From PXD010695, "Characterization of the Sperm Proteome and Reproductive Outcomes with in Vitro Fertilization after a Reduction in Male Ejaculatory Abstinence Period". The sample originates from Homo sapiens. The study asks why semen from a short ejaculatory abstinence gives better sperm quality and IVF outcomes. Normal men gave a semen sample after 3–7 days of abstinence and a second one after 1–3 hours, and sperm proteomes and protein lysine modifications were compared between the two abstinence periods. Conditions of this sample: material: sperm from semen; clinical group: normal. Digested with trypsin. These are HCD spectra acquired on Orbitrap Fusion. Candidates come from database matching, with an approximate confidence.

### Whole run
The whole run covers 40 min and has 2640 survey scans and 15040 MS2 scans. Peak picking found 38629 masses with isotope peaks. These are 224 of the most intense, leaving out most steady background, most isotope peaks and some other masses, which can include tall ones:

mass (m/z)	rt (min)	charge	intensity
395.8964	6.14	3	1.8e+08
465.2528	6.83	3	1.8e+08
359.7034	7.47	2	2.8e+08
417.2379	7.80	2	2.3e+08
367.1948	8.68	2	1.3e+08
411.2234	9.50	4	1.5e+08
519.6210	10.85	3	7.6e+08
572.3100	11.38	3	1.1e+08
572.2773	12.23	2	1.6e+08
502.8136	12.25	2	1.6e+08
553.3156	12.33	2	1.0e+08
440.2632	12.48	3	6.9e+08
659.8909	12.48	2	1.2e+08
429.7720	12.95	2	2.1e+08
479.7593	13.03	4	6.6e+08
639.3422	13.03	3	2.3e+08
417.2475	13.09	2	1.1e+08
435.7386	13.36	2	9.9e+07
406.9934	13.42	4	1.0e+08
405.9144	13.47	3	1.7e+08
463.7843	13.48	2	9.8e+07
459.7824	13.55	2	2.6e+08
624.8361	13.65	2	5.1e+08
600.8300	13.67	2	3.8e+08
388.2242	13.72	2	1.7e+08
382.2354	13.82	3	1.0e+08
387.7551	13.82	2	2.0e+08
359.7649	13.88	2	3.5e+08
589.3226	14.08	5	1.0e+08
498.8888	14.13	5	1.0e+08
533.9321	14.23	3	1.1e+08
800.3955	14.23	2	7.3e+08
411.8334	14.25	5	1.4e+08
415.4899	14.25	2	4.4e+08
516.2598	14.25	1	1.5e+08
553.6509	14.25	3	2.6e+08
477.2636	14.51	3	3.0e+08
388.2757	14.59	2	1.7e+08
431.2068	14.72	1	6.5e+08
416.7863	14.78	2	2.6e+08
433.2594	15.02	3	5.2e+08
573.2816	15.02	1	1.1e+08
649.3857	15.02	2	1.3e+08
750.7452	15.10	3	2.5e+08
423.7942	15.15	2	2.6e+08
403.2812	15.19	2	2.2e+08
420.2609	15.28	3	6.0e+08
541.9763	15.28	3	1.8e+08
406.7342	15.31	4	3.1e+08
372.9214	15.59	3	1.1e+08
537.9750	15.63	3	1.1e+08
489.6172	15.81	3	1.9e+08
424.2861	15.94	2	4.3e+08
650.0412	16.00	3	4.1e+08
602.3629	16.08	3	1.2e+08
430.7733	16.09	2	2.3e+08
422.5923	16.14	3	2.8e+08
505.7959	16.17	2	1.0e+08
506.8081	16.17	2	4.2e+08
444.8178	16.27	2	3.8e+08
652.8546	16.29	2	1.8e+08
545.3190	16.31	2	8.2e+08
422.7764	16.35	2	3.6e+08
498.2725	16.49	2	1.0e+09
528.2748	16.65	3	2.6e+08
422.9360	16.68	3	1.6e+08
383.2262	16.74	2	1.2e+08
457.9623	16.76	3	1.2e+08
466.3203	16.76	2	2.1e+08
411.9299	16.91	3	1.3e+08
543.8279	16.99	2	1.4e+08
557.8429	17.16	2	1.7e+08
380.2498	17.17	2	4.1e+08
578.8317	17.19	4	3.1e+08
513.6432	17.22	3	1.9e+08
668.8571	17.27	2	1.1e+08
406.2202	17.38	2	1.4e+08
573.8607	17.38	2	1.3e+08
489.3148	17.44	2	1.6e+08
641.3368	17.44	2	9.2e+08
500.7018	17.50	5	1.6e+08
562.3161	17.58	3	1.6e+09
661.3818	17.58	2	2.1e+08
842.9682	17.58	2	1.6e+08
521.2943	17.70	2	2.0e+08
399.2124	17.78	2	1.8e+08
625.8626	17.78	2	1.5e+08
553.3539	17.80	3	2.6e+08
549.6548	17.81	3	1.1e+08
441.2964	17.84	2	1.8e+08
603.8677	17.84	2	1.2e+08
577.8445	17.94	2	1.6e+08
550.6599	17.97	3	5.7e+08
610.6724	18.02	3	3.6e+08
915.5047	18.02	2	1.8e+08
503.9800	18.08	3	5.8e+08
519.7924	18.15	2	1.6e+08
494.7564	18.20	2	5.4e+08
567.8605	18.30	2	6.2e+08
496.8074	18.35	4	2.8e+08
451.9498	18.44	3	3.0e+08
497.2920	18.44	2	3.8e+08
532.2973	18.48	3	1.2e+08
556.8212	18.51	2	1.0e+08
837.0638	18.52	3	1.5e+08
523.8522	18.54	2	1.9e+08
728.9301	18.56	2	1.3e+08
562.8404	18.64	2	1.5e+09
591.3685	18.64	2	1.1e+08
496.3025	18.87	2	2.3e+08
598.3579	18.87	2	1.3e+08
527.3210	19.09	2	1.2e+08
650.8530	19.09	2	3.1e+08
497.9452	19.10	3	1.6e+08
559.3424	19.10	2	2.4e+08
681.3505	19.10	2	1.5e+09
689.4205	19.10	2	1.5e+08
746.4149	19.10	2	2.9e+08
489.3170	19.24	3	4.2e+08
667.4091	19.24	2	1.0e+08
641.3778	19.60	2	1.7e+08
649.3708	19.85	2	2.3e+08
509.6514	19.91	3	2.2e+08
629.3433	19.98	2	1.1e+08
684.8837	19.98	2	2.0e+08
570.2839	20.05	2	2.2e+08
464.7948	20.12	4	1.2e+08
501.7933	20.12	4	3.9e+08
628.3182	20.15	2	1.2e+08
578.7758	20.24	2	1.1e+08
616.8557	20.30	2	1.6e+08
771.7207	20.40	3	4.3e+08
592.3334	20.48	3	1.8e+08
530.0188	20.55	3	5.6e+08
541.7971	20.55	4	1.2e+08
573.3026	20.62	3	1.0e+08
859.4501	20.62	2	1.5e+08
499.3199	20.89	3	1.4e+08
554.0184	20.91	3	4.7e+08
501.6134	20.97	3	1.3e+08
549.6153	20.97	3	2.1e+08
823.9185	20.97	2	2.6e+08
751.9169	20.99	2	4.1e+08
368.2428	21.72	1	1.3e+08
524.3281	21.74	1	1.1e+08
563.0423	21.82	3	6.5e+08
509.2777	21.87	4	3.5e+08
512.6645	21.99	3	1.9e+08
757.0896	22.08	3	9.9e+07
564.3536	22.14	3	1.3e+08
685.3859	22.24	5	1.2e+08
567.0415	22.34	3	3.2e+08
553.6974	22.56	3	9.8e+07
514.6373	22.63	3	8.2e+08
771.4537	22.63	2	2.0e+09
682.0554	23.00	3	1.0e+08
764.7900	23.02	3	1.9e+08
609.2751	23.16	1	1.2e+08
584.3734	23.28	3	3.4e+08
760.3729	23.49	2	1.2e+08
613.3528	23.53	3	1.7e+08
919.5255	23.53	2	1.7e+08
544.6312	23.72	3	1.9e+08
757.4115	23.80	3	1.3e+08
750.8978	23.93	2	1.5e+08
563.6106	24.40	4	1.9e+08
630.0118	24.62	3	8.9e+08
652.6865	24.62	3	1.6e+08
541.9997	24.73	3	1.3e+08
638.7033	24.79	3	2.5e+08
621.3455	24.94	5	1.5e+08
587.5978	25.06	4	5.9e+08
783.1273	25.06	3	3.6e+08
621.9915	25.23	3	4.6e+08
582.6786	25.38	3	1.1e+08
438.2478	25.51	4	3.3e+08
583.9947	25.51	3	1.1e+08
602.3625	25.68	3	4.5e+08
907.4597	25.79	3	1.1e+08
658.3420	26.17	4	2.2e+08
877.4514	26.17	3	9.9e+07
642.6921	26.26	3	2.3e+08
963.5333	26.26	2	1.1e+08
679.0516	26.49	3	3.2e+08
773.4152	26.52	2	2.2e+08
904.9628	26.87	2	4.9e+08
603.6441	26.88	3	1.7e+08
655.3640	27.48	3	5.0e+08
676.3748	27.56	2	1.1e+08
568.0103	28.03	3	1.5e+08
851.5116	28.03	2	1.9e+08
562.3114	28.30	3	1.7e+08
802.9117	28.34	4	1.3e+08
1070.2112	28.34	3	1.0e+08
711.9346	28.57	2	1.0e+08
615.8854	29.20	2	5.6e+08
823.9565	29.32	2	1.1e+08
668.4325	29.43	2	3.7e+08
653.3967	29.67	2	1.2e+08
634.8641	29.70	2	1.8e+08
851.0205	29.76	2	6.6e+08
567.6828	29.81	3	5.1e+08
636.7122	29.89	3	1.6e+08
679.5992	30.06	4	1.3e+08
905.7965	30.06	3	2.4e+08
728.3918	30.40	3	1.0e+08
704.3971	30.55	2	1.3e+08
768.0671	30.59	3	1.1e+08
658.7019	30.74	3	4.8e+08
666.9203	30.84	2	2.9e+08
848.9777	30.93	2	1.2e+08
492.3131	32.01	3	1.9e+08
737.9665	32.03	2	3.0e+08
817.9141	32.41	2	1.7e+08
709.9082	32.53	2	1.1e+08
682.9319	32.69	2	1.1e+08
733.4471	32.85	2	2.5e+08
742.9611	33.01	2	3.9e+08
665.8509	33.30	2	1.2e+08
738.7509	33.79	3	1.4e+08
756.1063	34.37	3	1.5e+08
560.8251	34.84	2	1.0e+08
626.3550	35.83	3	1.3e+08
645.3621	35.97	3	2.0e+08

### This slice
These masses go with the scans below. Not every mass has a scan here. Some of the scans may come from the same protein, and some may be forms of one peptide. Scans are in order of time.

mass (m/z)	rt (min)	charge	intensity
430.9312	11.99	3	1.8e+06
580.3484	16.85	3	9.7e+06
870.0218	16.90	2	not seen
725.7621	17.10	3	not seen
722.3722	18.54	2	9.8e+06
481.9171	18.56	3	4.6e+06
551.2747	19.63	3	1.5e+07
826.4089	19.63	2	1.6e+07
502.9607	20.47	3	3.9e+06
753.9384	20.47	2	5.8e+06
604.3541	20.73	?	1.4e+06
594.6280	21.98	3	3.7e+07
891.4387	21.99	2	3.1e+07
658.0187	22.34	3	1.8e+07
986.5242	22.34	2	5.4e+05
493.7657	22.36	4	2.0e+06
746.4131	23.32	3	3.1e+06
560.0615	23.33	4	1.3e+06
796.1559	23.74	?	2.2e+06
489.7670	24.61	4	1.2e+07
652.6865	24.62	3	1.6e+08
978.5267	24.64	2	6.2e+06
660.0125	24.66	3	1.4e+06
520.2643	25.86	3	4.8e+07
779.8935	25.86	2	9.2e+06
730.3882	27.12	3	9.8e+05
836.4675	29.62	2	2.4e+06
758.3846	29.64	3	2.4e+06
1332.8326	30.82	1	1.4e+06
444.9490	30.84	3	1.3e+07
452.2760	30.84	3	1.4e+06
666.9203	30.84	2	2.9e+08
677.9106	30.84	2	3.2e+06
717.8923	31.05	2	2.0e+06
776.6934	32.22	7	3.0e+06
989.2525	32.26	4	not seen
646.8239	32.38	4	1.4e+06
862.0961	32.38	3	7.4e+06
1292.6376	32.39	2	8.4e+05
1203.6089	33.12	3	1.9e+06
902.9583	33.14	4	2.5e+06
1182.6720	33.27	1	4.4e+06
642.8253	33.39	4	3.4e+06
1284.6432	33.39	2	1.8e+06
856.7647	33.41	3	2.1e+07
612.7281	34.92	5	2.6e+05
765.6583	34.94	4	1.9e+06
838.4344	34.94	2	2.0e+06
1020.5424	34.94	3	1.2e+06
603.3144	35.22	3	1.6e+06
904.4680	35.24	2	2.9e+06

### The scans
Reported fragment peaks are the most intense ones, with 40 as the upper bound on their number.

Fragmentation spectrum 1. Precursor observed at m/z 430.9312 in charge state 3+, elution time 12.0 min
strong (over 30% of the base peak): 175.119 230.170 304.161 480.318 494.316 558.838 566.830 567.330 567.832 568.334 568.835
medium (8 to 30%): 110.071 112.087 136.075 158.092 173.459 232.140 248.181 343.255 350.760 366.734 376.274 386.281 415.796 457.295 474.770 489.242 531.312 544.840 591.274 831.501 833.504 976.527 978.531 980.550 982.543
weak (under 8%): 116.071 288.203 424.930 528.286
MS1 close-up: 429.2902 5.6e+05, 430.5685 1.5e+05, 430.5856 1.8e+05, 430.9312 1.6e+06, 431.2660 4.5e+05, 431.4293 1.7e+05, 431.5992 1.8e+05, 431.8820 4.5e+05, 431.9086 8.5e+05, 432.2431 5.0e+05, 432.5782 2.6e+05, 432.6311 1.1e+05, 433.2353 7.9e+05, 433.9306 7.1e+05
Match: [TMT6plex]-LK[TMT6plex]ASEER
Assignment confidence: fair
Interpreted peaks:
ion	m/z
immonium R-NH3	112.087
y1-NH3	158.092
y1	175.119
cleaved tag	230.170
y2	304.161
b1	343.255
b2++	350.760
b3++	386.281
parent-H2O+++	424.930
y6++	474.770
b5++	494.316
b6++	558.838
y5	591.274

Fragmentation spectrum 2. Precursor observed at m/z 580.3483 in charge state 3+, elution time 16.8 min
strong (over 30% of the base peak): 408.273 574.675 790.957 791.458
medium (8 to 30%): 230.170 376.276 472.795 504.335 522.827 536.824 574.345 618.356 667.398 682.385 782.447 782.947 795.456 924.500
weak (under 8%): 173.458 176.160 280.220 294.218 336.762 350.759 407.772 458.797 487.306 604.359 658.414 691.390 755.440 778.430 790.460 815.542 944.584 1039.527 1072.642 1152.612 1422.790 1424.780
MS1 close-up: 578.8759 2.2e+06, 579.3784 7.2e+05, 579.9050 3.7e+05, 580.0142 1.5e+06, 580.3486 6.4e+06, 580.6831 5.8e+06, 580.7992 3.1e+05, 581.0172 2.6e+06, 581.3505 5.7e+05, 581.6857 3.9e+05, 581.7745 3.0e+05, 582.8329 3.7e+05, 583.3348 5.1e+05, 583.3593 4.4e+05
Match: [TMT6plex]-K[TMT6plex]LDEQYQK[TMT6plex]
Assignment confidence: firm
Interpreted peaks:
ion	m/z
cleaved tag	230.170
b1++	294.218
b2++	350.759
y1	376.276
b3++	408.273
b4++	472.795
y2-NH3	487.306
y2	504.335
b5++	536.824
parent-H2O+++	574.345
parent-NH3+++	574.675
b6++	618.356
y3	667.398
b7++	682.385
y4-NH3	778.430
y4	795.456
b3	815.542
y5	924.500
b4	944.584
y6	1039.527
b5	1072.642
y7	1152.612

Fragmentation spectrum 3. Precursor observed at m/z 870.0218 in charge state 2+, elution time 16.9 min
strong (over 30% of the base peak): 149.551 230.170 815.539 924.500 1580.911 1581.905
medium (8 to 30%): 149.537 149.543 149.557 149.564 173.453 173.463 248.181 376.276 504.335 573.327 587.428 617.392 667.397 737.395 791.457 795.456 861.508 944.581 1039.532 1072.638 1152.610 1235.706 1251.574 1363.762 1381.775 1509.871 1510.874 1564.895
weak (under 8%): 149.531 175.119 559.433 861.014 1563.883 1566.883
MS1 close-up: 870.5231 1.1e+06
Same neutral mass as scan 2, in a different charge state and at about the same time. Shared peaks include scan 2's b5, y1, y2, y3, y4, y5, y6 and y7.
Match: [TMT6plex]-K[TMT6plex]LDEQYQK[TMT6plex]
Assignment confidence: firm
Interpreted peaks:
ion	m/z
cleaved tag	230.170
y1	376.276
y2	504.335
a1	559.433
b1	587.428
y3	667.397
y4	795.456
b3	815.539
parent-H2O++	861.014
parent-NH3++	861.508
y5	924.500
b4	944.581
y6	1039.532
b5	1072.638
y7	1152.610
b6	1235.706
b7	1363.762

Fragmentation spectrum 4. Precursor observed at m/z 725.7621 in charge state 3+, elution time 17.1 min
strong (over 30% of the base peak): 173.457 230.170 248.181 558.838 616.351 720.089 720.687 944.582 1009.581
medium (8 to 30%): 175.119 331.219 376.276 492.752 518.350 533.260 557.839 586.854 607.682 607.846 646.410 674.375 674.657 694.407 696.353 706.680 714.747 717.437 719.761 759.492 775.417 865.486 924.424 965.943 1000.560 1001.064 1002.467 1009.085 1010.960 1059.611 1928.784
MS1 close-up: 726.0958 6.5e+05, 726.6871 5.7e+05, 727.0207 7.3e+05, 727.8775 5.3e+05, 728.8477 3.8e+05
Match: [TMT6plex]-K[TMT6plex]LEDDRNSLQAAK[TMT6plex]
Assignment confidence: firm
Interpreted peaks:
ion	m/z
cleaved tag	230.170
y1	376.276
y3	518.350
y8++	558.838
y9++	616.351
y4	646.410
parent-H2O+++	719.761
parent-NH3+++	720.089
y5	759.492
b4	944.582
b5	1059.611

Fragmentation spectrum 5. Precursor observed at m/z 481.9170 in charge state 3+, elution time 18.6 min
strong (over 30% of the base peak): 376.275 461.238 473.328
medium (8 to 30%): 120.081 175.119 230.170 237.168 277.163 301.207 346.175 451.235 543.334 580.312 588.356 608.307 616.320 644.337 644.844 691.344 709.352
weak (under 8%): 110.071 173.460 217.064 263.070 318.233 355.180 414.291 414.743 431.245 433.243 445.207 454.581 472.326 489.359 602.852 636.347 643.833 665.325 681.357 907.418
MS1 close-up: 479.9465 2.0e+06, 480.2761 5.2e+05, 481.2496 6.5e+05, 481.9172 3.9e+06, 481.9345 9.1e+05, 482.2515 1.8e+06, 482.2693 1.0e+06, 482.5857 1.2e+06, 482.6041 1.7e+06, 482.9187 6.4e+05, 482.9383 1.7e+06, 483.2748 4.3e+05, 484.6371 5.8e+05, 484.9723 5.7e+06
Match: [TMT6plex]-AC[Carbamidomethyl]FTM[Oxidation]DPK[TMT6plex]
Assignment confidence: firm
Interpreted peaks:
ion	m/z
immonium F	120.081
cleaved tag	230.170
y2++	237.168
internal M[Oxidation]D	263.070
b1	301.207
y1	376.275
a2	433.243
b2	461.238
y2	473.328
a3	580.312
y3	588.356
b3	608.307
a4	681.357
b4-H2O	691.344
b4	709.352
b6-CH4SO	907.418

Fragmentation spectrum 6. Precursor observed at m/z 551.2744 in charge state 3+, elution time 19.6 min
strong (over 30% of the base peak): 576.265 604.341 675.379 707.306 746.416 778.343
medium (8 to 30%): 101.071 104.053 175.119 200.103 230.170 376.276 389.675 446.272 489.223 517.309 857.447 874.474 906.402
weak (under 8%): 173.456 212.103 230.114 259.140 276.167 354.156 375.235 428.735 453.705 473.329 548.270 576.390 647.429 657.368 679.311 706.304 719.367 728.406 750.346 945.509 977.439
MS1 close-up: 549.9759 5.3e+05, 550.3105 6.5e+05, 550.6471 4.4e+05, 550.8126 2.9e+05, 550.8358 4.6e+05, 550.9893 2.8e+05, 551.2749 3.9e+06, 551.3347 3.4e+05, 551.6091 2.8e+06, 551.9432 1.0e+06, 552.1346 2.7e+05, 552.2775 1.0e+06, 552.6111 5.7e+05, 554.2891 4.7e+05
Match: [TMT6plex]-C[Carbamidomethyl]GEMAQAASAAVTR
Assignment confidence: firm
Interpreted peaks:
ion	m/z
immonium Q	101.071
immonium M	104.053
y1	175.119
internal AQ	200.103
internal AAS-H2O	212.103
internal AAS	230.114
cleaved tag	230.170
y2-NH3	259.140
y2	276.167
y3	375.235
y9-H2O++	428.735
y4	446.272
y5	517.309
a3	548.270
b3	576.265
y6	604.341
y7-H2O	657.368
y7	675.379
a4	679.311
b4	707.306
y8-H2O	728.406
y8	746.416
a5	750.346
b5	778.343
y9-NH3	857.447
y9	874.474
b6	906.402
y10	945.509
b7	977.439

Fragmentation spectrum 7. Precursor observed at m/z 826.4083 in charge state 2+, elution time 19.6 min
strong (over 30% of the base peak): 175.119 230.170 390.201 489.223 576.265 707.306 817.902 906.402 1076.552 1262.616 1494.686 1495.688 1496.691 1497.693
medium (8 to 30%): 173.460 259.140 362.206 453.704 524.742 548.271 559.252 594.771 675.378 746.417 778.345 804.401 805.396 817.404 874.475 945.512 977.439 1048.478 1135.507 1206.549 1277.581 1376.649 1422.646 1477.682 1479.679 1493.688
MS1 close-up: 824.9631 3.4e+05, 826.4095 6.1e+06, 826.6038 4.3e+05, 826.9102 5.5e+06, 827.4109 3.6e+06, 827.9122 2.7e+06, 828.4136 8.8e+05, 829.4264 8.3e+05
Same neutral mass as scan 6, in a different charge state and at about the same time. Shared peaks include that scan's b5, b6, b7, y1, y7, y8, y9 and y10.
Match: [TMT6plex]-C[Carbamidomethyl]GEMAQAASAAVTR
Assignment confidence: firm
Interpreted peaks:
ion	m/z
y1	175.119
cleaved tag	230.170
y2-NH3	259.140
a1	362.206
b1	390.201
a3	548.271
b3	576.265
y7	675.378
b4	707.306
y8	746.417
b5	778.345
parent-H2O++	817.404
parent-NH3++	817.902
y9	874.475
b6	906.402
y10	945.512
b7	977.439
b8	1048.478
y11	1076.552
b9	1135.507
b10	1206.549
y13	1262.616
b11	1277.581
b12	1376.649

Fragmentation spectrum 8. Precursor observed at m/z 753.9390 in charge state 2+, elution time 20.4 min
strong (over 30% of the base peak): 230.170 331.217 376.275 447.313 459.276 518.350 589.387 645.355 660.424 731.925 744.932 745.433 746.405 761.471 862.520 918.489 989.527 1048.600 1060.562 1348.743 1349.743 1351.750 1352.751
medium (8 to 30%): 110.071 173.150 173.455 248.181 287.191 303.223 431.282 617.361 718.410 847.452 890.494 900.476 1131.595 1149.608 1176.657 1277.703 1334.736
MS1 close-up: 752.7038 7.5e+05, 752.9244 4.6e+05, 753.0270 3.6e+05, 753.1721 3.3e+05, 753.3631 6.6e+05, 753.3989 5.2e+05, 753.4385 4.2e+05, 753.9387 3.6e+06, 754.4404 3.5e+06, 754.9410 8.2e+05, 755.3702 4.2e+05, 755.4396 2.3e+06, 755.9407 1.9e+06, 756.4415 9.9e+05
Match: [TMT6plex]-TQWTTAAAAK[TMT6plex]
Assignment confidence: firm
Interpreted peaks:
ion	m/z
cleaved tag	230.170
a1	303.223
b1	331.217
y1	376.275
a2	431.282
y2	447.313
b2	459.276
y3	518.350
y4	589.387
a3	617.361
b3	645.355
y5	660.424
a4	718.410
parent-H2O++	744.932
parent-H2O++ isotope	745.433
b4	746.405
y6	761.471
b5	847.452
y7	862.520
a6	890.494
b6-H2O	900.476
b6	918.489
b7	989.527
y8	1048.600
b8	1060.562
b9	1131.595
y9	1176.657

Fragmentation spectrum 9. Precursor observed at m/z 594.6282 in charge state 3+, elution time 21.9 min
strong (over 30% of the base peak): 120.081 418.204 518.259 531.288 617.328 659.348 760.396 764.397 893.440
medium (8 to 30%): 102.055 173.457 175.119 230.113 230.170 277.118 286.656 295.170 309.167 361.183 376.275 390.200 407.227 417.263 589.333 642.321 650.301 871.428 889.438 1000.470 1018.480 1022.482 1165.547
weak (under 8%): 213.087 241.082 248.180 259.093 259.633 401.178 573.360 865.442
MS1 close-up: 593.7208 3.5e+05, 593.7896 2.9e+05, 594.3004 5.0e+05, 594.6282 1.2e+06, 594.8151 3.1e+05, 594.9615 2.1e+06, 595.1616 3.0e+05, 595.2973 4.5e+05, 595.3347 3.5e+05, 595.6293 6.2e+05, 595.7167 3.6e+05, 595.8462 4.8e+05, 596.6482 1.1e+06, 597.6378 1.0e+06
Match: [TMT6plex]-C[Carbamidomethyl]QVFEETQIGGER
Assignment confidence: firm
Interpreted peaks:
ion	m/z
immonium E	102.055
immonium F	120.081
y1	175.119
internal TQ	230.113
cleaved tag	230.170
internal EE-H2O	241.082
internal EE	259.093
internal FE	277.118
y3	361.183
b1	390.200
y4-NH3	401.178
y4	418.204
b2	518.259
y5	531.288
a3	589.333
b3	617.328
y6-NH3	642.321
y6	659.348
y7	760.396
b4	764.397
a5	865.442
y8-H2O	871.428
y8	889.438
b5	893.440
y9-H2O	1000.470
y9	1018.480
b6	1022.482
y10	1165.547

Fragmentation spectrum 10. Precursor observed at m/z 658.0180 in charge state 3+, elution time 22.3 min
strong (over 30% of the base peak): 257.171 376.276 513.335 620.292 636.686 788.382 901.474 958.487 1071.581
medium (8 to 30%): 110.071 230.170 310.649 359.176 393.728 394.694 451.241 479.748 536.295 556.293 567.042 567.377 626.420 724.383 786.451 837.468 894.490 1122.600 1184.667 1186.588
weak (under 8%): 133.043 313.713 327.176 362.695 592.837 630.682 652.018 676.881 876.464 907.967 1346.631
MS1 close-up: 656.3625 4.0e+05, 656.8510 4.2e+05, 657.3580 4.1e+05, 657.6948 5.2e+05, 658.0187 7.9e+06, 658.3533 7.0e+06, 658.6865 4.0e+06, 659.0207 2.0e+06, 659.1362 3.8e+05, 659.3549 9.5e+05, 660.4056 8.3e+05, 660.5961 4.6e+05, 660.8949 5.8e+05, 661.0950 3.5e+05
Match: [TMT6plex]-EM[Oxidation]NPALGIDC[Carbamidomethyl]LHK[TMT6plex]
Assignment confidence: firm
Interpreted peaks:
ion	m/z
immonium H	110.071
immonium C(cam)	133.043
cleaved tag	230.170
y2++	257.171
y3++	313.713
y1	376.276
y4++	393.728
y5++	451.241
y2	513.335
y7++	536.295
b3-CH4SO	556.293
y8++	592.837
b3	620.292
y3	626.420
parent-CH4SO+++	636.686
parent-H2O+++	652.018
y10++	676.881
b5-CH4SO	724.383
y4	786.451
b5	788.382
b6-CH4SO	837.468
b7-CH4SO	894.490
b6	901.474
b7	958.487
b8	1071.581
b9-CH4SO	1122.600
y8	1184.667
b9	1186.588
b10	1346.631

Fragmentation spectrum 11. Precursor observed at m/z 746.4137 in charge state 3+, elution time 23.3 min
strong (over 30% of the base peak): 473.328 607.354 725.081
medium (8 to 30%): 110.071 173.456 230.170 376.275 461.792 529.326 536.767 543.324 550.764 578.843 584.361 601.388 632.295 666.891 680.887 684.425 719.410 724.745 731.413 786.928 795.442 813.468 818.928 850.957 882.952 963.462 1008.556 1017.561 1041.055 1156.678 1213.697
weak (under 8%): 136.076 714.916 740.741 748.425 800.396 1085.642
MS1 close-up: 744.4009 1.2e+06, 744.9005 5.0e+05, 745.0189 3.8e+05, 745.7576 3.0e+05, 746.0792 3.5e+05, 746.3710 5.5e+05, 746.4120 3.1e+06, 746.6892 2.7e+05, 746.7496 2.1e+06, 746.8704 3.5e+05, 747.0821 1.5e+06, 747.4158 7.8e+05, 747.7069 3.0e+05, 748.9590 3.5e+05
Match: [TMT6plex]-K[TMT6plex]TFSYAGFEM[Oxidation]QPK[TMT6plex]
Assignment confidence: firm
Interpreted peaks:
ion	m/z
immonium Y	136.076
cleaved tag	230.170
y1	376.275
b4++	461.792
y2	473.328
b5++	543.324
b6++	578.843
y3-NH3	584.361
y3	601.388
b7++	607.354
b8++	680.887
y4-CH4SO	684.425
parent-CH4SO+++	725.081
parent-NH3+++	740.741
y4	748.425
y5-CH4SO	813.468
b10++	818.928
b11++	882.952
y7-CH4SO	1017.561
b5	1085.642
b6	1156.678
b7	1213.697

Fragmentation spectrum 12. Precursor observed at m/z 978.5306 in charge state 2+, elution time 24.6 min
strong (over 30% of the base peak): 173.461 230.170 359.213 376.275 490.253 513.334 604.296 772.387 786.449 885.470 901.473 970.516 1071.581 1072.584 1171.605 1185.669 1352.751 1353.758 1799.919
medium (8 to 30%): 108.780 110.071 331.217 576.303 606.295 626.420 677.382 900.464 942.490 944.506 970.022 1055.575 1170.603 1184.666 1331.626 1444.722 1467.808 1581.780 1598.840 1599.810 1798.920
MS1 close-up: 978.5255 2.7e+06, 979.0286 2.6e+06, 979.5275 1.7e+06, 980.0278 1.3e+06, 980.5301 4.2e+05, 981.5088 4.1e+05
Against scan 10, the neutral mass is about 15.99 Da lighter. Recurring here: scan 10's y1, y2, y3, y4 and y8. Shifted by that mass: that scan's b3 to 604.296, b5 to 772.387, b6 to 885.470, b7 to 942.490, b8 to 1055.575.
Match: [TMT6plex]-EMNPALGIDC[Carbamidomethyl]LHK[TMT6plex]
Assignment confidence: firm
Interpreted peaks:
ion	m/z
immonium H	110.071
cleaved tag	230.170
a1	331.217
b1	359.213
y1	376.275
b2	490.253
y2	513.334
a3	576.303
b3	604.296
y3	626.420
b5	772.387
y4	786.449
b6	885.470
y5	901.473
b7	942.490
b8	1055.575
y7	1071.581
y7 isotope	1072.584
b9	1170.603
y8	1184.666
y10	1352.751

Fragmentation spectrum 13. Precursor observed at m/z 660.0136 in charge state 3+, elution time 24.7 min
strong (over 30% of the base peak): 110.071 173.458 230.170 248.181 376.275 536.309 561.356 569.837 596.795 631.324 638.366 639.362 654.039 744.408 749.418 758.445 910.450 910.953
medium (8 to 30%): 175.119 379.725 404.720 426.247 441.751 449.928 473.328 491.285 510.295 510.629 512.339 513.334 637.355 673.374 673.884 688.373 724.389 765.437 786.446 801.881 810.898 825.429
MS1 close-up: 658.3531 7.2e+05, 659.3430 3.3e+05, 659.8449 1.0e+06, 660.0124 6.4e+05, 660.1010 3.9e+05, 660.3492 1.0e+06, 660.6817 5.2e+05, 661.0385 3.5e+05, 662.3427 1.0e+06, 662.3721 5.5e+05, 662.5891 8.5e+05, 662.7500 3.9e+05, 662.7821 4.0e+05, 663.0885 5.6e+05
Match: unknown

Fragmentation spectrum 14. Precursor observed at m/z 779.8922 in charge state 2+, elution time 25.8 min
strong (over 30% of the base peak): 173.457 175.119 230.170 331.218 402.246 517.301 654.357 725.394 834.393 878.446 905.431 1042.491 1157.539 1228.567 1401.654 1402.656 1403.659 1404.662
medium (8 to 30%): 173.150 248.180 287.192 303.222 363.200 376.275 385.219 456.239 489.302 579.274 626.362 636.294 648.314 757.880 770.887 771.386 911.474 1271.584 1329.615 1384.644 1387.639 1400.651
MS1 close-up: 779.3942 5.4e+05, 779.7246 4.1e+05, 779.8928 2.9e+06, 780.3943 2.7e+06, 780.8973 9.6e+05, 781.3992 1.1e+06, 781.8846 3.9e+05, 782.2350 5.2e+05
Match: [TMT6plex]-TWHAWMDNIR
Assignment confidence: firm
Interpreted peaks:
ion	m/z
y1	175.119
cleaved tag	230.170
a1	303.222
b1	331.218
y3-NH3	385.219
y3	402.246
b5++	456.239
a2	489.302
b2	517.301
b7++	579.274
a3	626.362
b8++	636.294
y5	648.314
b3	654.357
b4	725.394
parent-H2O++	770.887
parent-NH3++	771.386
y6	834.393
y7	905.431
b5	911.474
y8	1042.491
b7	1157.539
y9	1228.567
b8	1271.584

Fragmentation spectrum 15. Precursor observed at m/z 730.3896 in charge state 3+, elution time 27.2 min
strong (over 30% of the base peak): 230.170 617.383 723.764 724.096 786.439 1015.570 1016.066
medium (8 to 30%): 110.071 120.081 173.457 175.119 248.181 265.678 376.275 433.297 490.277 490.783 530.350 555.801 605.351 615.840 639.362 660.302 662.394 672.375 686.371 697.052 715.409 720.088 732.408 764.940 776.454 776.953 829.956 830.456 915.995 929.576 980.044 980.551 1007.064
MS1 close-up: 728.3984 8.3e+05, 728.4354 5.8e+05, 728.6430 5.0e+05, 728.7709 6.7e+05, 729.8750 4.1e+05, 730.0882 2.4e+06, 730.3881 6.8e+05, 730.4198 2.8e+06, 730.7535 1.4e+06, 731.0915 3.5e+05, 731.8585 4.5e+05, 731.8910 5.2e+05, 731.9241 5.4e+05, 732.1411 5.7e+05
Match: [TMT6plex]-ADEDPGAN[Deamidated]LFPPPLPRPR
Assignment confidence: speculative
Competing matches: [TMT6plex]-ADEDPGANLFPPPLPRPR picked at isotope +1, speculative
Interpreted peaks for the first candidate:
ion	m/z
immonium F	120.081
y1	175.119
cleaved tag	230.170
b4	660.302
y8	929.576

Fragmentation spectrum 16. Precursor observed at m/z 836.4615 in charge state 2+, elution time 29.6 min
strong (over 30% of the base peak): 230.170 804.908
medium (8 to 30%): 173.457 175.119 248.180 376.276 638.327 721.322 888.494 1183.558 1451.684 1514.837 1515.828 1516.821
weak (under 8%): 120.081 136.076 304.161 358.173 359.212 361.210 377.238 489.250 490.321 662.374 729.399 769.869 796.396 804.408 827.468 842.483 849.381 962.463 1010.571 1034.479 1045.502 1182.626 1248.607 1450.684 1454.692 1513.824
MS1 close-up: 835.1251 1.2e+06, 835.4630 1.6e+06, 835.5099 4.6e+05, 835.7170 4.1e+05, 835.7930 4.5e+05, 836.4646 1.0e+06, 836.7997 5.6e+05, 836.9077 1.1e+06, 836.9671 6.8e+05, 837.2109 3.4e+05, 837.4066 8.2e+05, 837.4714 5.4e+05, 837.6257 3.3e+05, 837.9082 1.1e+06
Match: [TMT6plex]-ELEQLQGLVEER
Assignment confidence: good
Interpreted peaks:
ion	m/z
y1	175.119
cleaved tag	230.170
y2	304.161
b1	359.212
b4	729.399
b5	842.483

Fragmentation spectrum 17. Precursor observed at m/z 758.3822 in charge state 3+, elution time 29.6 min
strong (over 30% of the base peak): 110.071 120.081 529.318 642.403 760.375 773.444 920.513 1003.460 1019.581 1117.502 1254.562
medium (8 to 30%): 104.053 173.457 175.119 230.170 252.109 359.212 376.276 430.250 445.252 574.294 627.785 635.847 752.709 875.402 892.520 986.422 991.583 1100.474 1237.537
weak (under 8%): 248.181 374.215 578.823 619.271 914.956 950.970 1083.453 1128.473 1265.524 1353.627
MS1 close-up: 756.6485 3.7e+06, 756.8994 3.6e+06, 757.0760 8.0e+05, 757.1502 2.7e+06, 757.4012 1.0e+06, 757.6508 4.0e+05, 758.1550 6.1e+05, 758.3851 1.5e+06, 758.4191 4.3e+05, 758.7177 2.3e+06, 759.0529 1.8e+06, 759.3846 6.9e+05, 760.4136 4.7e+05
Match: [TMT6plex]-EAVLMFVHNQDWEAAQR
Assignment confidence: firm
Interpreted peaks:
ion	m/z
immonium M	104.053
immonium H	110.071
immonium F	120.081
y1	175.119
cleaved tag	230.170
internal HN	252.109
b1	359.212
y3	374.215
b2	430.250
y4	445.252
b3	529.318
y5	574.294
b8++	578.823
y10-NH3++	619.271
y10++	627.785
b9++	635.847
b4	642.403
parent-NH3+++	752.709
y6	760.375
b5	773.444
y7	875.402
a6	892.520
b13++	914.956
b6	920.513
a7	991.583
y8	1003.460
b7	1019.581
y9-NH3	1100.474
y9	1117.502
y10-NH3	1237.537
y10	1254.562
y11	1353.627

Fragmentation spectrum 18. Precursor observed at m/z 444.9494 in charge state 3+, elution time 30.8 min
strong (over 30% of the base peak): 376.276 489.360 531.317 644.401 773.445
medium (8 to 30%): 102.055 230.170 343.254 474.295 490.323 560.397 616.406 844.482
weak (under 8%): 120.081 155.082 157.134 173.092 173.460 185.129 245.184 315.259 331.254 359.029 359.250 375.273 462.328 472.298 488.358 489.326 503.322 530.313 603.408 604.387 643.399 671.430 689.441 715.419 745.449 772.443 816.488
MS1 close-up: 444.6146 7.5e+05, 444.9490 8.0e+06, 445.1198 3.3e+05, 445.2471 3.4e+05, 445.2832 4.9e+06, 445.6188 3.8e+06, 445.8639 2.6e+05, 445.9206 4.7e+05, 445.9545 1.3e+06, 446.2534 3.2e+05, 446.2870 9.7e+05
Match: [TMT6plex]-LMGLEALK[TMT6plex]
Assignment confidence: firm
Interpreted peaks:
ion	m/z
immonium E	102.055
internal AL-CO	157.134
internal AL	185.129
cleaved tag	230.170
y2++	245.184
a1	315.259
b1	343.254
y1-NH3	359.250
y1	376.276
b2	474.295
y2	489.360
a3	503.322
b3	531.317
y3	560.397
a4	616.406
b4	644.401
y4-H2O	671.430
y4	689.441
a5	745.449
b5	773.445
a6	816.488
b6	844.482

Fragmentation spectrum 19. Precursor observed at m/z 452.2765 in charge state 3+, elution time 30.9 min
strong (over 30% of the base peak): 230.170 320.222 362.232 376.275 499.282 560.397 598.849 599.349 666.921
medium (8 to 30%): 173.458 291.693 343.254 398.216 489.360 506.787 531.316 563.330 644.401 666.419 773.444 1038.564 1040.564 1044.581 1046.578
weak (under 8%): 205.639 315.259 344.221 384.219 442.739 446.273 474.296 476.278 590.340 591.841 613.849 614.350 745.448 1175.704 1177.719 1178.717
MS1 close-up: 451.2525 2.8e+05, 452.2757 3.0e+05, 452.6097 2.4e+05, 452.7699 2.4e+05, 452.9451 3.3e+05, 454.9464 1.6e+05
Relative to scan 18, this peptide measures about 21.98 Da heavier. Recurring here: that scan's b1, b2, b3, b4, y1, y2 and y3.
Match: [TMT6plex]-LMGLEALK[TMT6plex] plus a sodium ion in place of a proton (+21.982 Da), site not determined
Assignment confidence: good
Interpreted peaks:
ion	m/z
cleaved tag	230.170
a1	315.259
b1	343.254
y1	376.275
parent-H2O+++	446.273
b2	474.296
y2	489.360
y7++	506.787
b3	531.316
y3	560.397
b4	644.401

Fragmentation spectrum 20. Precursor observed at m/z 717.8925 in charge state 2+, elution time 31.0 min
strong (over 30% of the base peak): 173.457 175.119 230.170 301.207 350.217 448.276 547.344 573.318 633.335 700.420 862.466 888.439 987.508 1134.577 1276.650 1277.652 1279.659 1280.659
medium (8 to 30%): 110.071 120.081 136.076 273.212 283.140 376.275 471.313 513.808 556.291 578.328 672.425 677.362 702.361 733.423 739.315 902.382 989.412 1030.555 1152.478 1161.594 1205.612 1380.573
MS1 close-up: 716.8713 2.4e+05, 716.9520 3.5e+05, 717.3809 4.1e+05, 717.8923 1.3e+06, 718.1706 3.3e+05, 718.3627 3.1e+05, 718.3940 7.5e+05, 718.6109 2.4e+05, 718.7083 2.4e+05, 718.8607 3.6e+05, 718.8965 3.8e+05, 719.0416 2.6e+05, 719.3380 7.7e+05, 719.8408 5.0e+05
Match: [TMT6plex]-AFVWEPAMVR
Assignment confidence: firm
Interpreted peaks:
ion	m/z
immonium F	120.081
y1	175.119
cleaved tag	230.170
a1	273.212
b1	301.207
b2	448.276
b3	547.344
y5-NH3	556.291
y5	573.318
y6	702.361
b4	733.423
b5	862.466
y7	888.439
y8	987.508
b7	1030.555
y9	1134.577
b8	1161.594

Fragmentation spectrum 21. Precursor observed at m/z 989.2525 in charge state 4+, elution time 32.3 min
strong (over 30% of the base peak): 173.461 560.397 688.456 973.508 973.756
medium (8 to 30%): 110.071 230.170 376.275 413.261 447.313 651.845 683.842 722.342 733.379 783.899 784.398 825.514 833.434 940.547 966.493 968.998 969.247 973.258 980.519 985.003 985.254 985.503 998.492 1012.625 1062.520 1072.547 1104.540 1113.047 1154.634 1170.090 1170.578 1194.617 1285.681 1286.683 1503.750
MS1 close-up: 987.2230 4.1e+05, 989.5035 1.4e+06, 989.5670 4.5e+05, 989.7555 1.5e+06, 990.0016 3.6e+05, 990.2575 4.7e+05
Match: [TMT6plex]-MM[Oxidation]VDK[TMT6plex]DGDVTVTNDGATILSMMDVDHQIAK[TMT6plex]
Assignment confidence: tentative
Competing matches: [TMT6plex]-M[Oxidation]MVDK[TMT6plex]DGDVTVTNDGATILSMMDVDHQIAK[TMT6plex], tentative
Interpreted peaks for the first candidate:
ion	m/z
immonium H	110.071
cleaved tag	230.170
y1	376.275
y5++	413.261
y2	447.313
y3	560.397
b8++	683.842
y4	688.456
b4	722.342
b9++	733.379
b10++	783.899
b10++ isotope	784.398
y5	825.514
b11++	833.434
y6	940.547
parent-CH4SO++++	973.258
parent-CH4SO++++ isotope	973.508
parent-CH4SO++++ 2nd isotope	973.756
parent-NH3++++	985.003
parent-NH3++++ isotope	985.254
parent-NH3++++ 2nd isotope	985.503
b14++	998.492
b16++	1062.520
b17-NH3++	1104.540
b17++	1113.047
y8	1154.634
b6	1194.617
y9	1285.681
y9 isotope	1286.683
y11	1503.750

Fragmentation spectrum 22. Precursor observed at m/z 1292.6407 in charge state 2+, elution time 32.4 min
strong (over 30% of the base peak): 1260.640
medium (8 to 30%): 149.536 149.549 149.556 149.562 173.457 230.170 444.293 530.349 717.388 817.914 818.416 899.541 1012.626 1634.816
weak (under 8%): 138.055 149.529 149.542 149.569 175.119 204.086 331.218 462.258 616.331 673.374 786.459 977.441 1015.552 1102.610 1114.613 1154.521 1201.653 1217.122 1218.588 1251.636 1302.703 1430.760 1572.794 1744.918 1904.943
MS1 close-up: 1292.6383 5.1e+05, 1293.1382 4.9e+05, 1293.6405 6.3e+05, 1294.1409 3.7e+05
Match: [TMT6plex]-TMM[Oxidation]AC[Carbamidomethyl]GGSIQTSVNALSADVLGR
Assignment confidence: good
Competing matches: [TMT6plex]-TM[Oxidation]MAC[Carbamidomethyl]GGSIQTSVNALSADVLGR, speculative
Interpreted peaks for the first candidate:
ion	m/z
y1	175.119
cleaved tag	230.170
b1	331.218
y4	444.293
b2	462.258
b4-CH4SO	616.331
y7	717.388
b8-CH4SO	977.441
y10	1015.552
y11	1114.613
b9	1154.521
y12	1201.653
b10-CH4SO	1218.588
parent-CH4SO++	1260.640
y13	1302.703
y14	1430.760
y18	1744.918
y19	1904.943
Likely co-fragmented peptide: [TMT6plex]-SGLGELILPENEPGSSIMPGK[TMT6plex], charge 2, m/z 1292.21; its peaks: y3 530.349, b5 673.374, b6 786.459, b7 899.541, b8 1012.626, y9 1102.610

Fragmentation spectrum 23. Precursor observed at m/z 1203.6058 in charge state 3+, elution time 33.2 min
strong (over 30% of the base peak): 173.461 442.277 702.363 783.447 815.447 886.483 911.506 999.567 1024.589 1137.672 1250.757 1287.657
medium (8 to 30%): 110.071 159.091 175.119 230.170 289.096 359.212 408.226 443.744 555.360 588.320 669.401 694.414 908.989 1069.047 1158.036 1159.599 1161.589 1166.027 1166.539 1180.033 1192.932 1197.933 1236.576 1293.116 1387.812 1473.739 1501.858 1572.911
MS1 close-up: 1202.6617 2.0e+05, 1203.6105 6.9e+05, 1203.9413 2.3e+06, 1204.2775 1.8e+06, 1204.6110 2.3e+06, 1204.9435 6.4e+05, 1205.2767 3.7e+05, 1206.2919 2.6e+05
Match: [TMT6plex]-ETGANLAIC[Carbamidomethyl]QWGFDDEANHLLLQNNLPAVR
Assignment confidence: firm
Interpreted peaks:
ion	m/z
immonium H	110.071
immonium W	159.091
y1	175.119
cleaved tag	230.170
internal C[Carbamidomethyl]Q	289.096
b1	359.212
y4	442.277
y5	555.360
b4	588.320
y6	669.401
y12++	694.414
b5	702.363
y7	783.447
b6	815.447
b7	886.483
y16++	908.989
y8	911.506
b8	999.567
y9	1024.589
y10	1137.672
b9	1159.599
y20++	1161.589
b19++	1180.033
parent-NH3+++	1197.933
b20++	1236.576
y11	1250.757
b10	1287.657
b21++	1293.116
y12	1387.812
b11	1473.739
y13	1501.858

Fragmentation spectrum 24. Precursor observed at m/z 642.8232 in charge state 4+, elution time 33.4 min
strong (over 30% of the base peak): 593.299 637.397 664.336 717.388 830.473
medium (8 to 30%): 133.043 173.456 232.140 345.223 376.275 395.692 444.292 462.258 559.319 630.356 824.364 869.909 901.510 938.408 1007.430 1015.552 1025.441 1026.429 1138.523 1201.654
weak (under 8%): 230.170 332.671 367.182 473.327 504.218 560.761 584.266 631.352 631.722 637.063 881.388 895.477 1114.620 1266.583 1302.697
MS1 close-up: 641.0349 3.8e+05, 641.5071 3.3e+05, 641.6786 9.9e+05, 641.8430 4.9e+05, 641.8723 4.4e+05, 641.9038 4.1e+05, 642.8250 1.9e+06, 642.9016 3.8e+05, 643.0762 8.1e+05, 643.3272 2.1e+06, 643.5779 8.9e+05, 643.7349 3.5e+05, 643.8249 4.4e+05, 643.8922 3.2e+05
Compared with scan 22, the neutral mass is about 16.00 Da lighter. Recurring here: scan 22's b2, y4, y7, y10, y11, y12 and y13. Moved by the same mass: scan 22's b9 to 1138.523.
Match: [TMT6plex]-TMMAC[Carbamidomethyl]GGSIQTSVNALSADVLGR
Assignment confidence: firm
Interpreted peaks:
ion	m/z
immonium C(cam)	133.043
cleaved tag	230.170
y2	232.140
y3	345.223
y4	444.292
b2	462.258
y5	559.319
b3	593.299
y6	630.356
b4	664.336
y7	717.388
b5	824.364
y8	830.473
b6	881.388
y9	901.510
b7	938.408
b8-H2O	1007.430
y10	1015.552
b8	1025.441
y11	1114.620
b9	1138.523
y12	1201.654
b10	1266.583
y13	1302.697

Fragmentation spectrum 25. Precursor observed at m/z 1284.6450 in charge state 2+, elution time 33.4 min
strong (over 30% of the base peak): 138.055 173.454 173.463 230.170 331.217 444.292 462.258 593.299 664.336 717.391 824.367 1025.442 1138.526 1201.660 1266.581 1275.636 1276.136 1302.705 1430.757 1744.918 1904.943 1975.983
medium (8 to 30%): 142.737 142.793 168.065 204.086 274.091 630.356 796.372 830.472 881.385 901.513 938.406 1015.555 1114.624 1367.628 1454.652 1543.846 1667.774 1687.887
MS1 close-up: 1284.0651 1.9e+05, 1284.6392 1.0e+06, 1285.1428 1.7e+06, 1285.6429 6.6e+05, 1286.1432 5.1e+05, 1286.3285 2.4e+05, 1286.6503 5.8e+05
Same neutral mass as scan 24, at another charge and at about the same time. Shared peaks include that scan's y6, y7, y8, y9, y10, y11, y12 and y13.
Match: [TMT6plex]-TMMAC[Carbamidomethyl]GGSIQTSVNALSADVLGR
Assignment confidence: firm
Interpreted peaks:
ion	m/z
cleaved tag	230.170
b1	331.217
y4	444.292
b2	462.258
b3	593.299
y6	630.356
b4	664.336
y7	717.391
a5	796.372
b5	824.367
y8	830.472
b6	881.385
y9	901.513
b7	938.406
y10	1015.555
b8	1025.442
y11	1114.624
b9	1138.526
y12	1201.660
b10	1266.581
parent-H2O++	1275.636
parent-NH3++	1276.136
y13	1302.705
b11	1367.628
y14	1430.757
b12	1454.652
y15	1543.846
b14	1667.774
y17	1687.887
y18	1744.918
y19	1904.943
y20	1975.983

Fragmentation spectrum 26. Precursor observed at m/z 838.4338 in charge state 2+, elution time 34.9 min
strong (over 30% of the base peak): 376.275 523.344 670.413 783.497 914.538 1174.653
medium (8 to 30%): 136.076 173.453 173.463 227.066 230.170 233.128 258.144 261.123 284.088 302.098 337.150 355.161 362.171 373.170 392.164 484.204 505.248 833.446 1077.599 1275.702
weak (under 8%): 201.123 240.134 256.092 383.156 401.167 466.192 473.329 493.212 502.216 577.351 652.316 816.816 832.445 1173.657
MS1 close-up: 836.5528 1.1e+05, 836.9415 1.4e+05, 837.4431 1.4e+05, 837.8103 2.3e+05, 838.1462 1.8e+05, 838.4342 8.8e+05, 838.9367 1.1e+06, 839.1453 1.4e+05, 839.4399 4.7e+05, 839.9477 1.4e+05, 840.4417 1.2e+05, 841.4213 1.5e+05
Match: EDGVTPYMIFFK[TMT6plex]
Assignment confidence: firm
Interpreted peaks:
ion	m/z
immonium Y	136.076
internal VT	201.123
b2-H2O	227.066
cleaved tag	230.170
internal PY-CO	233.128
internal GVT-H2O	240.134
internal GVT	258.144
internal PY	261.123
b3-H2O	284.088
b3	302.098
internal TPY	362.171
a4	373.170
y1	376.275
b4-H2O	383.156
internal PYM	392.164
b4	401.167
b5-H2O	484.204
internal TPYM	493.212
b5	502.216
internal PYMI	505.248
y2	523.344
internal PYMIF	652.316
y3	670.413
y4	783.497
y5	914.538
y6	1077.599
y7	1174.653
y8	1275.702

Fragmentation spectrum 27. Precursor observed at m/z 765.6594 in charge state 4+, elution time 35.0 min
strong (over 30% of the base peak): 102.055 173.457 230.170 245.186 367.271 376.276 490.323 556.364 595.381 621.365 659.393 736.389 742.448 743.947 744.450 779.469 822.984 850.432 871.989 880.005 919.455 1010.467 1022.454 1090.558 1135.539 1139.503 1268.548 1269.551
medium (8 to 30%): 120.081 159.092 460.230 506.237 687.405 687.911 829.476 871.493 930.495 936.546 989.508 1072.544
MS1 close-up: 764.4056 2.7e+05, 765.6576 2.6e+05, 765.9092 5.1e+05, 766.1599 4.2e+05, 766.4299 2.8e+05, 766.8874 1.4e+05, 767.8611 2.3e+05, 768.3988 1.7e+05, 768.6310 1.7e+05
Match: [TMT6plex]-LVNWSC[Carbamidomethyl]TLNSAIS[Phospho]DIEVDK[TMT6plex]K[TMT6plex]
Assignment confidence: good
Interpreted peaks:
ion	m/z
immonium E	102.055
immonium W	159.092
cleaved tag	230.170
y2+++	245.186
y2++	367.271
y1	376.276
b3	556.364
y6++	595.381
y8-H3PO4++	687.405
y8-H3PO4++ isotope	687.911
y8++	736.389
b4	742.448
y9-H3PO4++	743.947
y9-H3PO4++ isotope	744.450
y10-H3PO4++	779.469
y11-H3PO4++	822.984
b5	829.476
y12-H3PO4++	880.005
y13-H3PO4++	936.546
b6	989.508
b7-H2O	1072.544
b7	1090.558

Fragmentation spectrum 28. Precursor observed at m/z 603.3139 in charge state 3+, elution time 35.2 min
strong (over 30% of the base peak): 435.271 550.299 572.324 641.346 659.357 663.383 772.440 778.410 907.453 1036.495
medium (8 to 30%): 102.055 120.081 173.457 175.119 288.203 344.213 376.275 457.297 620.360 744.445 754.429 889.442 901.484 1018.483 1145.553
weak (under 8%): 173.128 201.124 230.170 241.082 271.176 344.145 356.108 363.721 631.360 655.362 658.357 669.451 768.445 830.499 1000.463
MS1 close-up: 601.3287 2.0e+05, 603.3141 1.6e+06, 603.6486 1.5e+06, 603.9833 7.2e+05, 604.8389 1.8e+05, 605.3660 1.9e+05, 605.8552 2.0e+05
Match: [TMT6plex]-NLDSLEEDLDFLR
Assignment confidence: firm
Interpreted peaks:
ion	m/z
immonium E	102.055
immonium F	120.081
internal SL-CO	173.128
y1	175.119
internal SL	201.124
cleaved tag	230.170
y2-NH3	271.176
y2	288.203
internal DLD	344.145
b1	344.213
y3	435.271
b2	457.297
y4	550.299
b3	572.324
a4	631.360
b4-H2O	641.346
b4	659.357
y5	663.383
a5	744.445
b5-H2O	754.429
b5	772.440
y6	778.410
y7-H2O	889.442
b6	901.484
y7	907.453
y8-H2O	1018.483
y8	1036.495
b8	1145.553

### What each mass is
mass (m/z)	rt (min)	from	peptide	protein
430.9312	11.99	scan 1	[TMT6plex]-LK[TMT6plex]ASEER (uncertain)	CFAP119, if the peptide is right
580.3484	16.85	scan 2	[TMT6plex]-K[TMT6plex]LDEQYQK[TMT6plex]	VBP1
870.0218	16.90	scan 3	[TMT6plex]-K[TMT6plex]LDEQYQK[TMT6plex]	VBP1
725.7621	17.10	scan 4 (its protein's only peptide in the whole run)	[TMT6plex]-K[TMT6plex]LEDDRNSLQAAK[TMT6plex]	MIA3 (rests on one peptide)
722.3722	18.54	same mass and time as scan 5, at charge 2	[TMT6plex]-AC[Carbamidomethyl]FTM[Oxidation]DPK[TMT6plex]	VARS1
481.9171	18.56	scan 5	[TMT6plex]-AC[Carbamidomethyl]FTM[Oxidation]DPK[TMT6plex]	VARS1
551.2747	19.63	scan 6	[TMT6plex]-C[Carbamidomethyl]GEMAQAASAAVTR	VARS1
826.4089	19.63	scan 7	[TMT6plex]-C[Carbamidomethyl]GEMAQAASAAVTR	VARS1
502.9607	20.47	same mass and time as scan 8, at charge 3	[TMT6plex]-TQWTTAAAAK[TMT6plex]	CFAP119
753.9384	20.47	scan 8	[TMT6plex]-TQWTTAAAAK[TMT6plex]	CFAP119
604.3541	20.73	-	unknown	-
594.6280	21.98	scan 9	[TMT6plex]-C[Carbamidomethyl]QVFEETQIGGER	CCT7
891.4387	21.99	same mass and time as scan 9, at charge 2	[TMT6plex]-C[Carbamidomethyl]QVFEETQIGGER	CCT7
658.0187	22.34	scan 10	[TMT6plex]-EM[Oxidation]NPALGIDC[Carbamidomethyl]LHK[TMT6plex]	CCT5
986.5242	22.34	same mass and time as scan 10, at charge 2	[TMT6plex]-EM[Oxidation]NPALGIDC[Carbamidomethyl]LHK[TMT6plex]	CCT5
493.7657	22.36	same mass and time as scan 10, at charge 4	[TMT6plex]-EM[Oxidation]NPALGIDC[Carbamidomethyl]LHK[TMT6plex]	CCT5
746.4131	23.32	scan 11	[TMT6plex]-K[TMT6plex]TFSYAGFEM[Oxidation]QPK[TMT6plex]	CCT7
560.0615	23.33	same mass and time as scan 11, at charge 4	[TMT6plex]-K[TMT6plex]TFSYAGFEM[Oxidation]QPK[TMT6plex]	CCT7
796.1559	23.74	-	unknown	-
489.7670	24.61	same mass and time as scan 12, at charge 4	[TMT6plex]-EMNPALGIDC[Carbamidomethyl]LHK[TMT6plex]	CCT5
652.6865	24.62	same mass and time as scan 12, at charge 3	[TMT6plex]-EMNPALGIDC[Carbamidomethyl]LHK[TMT6plex]	CCT5
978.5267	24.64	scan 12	[TMT6plex]-EMNPALGIDC[Carbamidomethyl]LHK[TMT6plex]	CCT5
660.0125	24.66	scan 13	unknown	-
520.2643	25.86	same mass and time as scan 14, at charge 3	[TMT6plex]-TWHAWMDNIR	VARS1
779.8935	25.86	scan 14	[TMT6plex]-TWHAWMDNIR	VARS1
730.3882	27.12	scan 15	[TMT6plex]-ADEDPGAN[Deamidated]LFPPPLPRPR (only a guess)	CFAP119, if the peptide is right
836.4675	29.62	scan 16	[TMT6plex]-ELEQLQGLVEER	CFAP119
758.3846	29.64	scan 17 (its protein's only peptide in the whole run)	[TMT6plex]-EAVLMFVHNQDWEAAQR	IFT172 (rests on one peptide)
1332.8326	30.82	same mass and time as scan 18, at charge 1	[TMT6plex]-LMGLEALK[TMT6plex]	CCT5
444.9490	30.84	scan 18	[TMT6plex]-LMGLEALK[TMT6plex]	CCT5
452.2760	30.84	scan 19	[TMT6plex]-LMGLEALK[TMT6plex], carrying a sodium ion in place of a proton (+21.982 Da) at an undetermined site	CCT5
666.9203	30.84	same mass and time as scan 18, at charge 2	[TMT6plex]-LMGLEALK[TMT6plex]	CCT5
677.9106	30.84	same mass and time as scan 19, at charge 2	[TMT6plex]-LMGLEALK[TMT6plex], carrying a sodium ion in place of a proton (+21.982 Da) at an undetermined site	CCT5
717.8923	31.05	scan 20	[TMT6plex]-AFVWEPAMVR	CCT7
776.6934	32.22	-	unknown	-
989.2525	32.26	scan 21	[TMT6plex]-MM[Oxidation]VDK[TMT6plex]DGDVTVTNDGATILSMMDVDHQIAK[TMT6plex] (site uncertain)	CCT5
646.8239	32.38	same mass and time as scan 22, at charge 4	[TMT6plex]-TMM[Oxidation]AC[Carbamidomethyl]GGSIQTSVNALSADVLGR (site uncertain)	CCT7
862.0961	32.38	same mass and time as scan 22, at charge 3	[TMT6plex]-TMM[Oxidation]AC[Carbamidomethyl]GGSIQTSVNALSADVLGR (site uncertain)	CCT7
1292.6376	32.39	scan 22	[TMT6plex]-TMM[Oxidation]AC[Carbamidomethyl]GGSIQTSVNALSADVLGR (site uncertain)	CCT7
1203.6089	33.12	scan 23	[TMT6plex]-ETGANLAIC[Carbamidomethyl]QWGFDDEANHLLLQNNLPAVR	CCT5
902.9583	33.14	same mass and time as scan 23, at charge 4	[TMT6plex]-ETGANLAIC[Carbamidomethyl]QWGFDDEANHLLLQNNLPAVR	CCT5
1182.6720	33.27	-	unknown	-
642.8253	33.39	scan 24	[TMT6plex]-TMMAC[Carbamidomethyl]GGSIQTSVNALSADVLGR	CCT7
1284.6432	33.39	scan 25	[TMT6plex]-TMMAC[Carbamidomethyl]GGSIQTSVNALSADVLGR	CCT7
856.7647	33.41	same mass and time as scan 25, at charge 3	[TMT6plex]-TMMAC[Carbamidomethyl]GGSIQTSVNALSADVLGR	CCT7
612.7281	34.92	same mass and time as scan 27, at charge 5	[TMT6plex]-LVNWSC[Carbamidomethyl]TLNSAIS[Phospho]DIEVDK[TMT6plex]K[TMT6plex]	VARS1
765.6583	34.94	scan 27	[TMT6plex]-LVNWSC[Carbamidomethyl]TLNSAIS[Phospho]DIEVDK[TMT6plex]K[TMT6plex]	VARS1
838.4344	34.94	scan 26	EDGVTPYMIFFK[TMT6plex]	TPT1
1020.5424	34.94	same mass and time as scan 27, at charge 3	[TMT6plex]-LVNWSC[Carbamidomethyl]TLNSAIS[Phospho]DIEVDK[TMT6plex]K[TMT6plex]	VARS1
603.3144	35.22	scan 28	[TMT6plex]-NLDSLEEDLDFLR	VBP1
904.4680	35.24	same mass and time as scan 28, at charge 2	[TMT6plex]-NLDSLEEDLDFLR	VBP1

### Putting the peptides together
- Scans 2, 3 and 28: 2 peptides of Prefoldin subunit 3 (VBP1, P61758). These scans cover residues 52-59 and 154-166 of its 197 residues.
- Scans 5, 6, 7, 14 and 27: 4 peptides of Valine--tRNA ligase (VARS1, P26640). These scans cover residues 443-450, 474-493, 682-695 and 708-717 of its 1264 residues.
- Scans 8 and 16: 2 peptides of Cilia- and flagella-associated protein 119 (CFAP119, A1A4V9). These scans cover residues 48-57 and 289-300 of its 331 residues. Scans 1 and 15 may belong here too.
- Scans 9, 11, 20, 22, 24 and 25: 4 peptides of T-complex protein 1 subunit eta (CCT7, Q99832). These scans cover residues 218-230, 322-357 and 490-499 of its 543 residues.
- Scans 10, 12, 18, 19, 21 and 23: 4 peptides of T-complex protein 1 subunit epsilon (CCT5, P48643). These scans cover residues 28-35, 60-89, 294-323 and 484-496 of its 541 residues.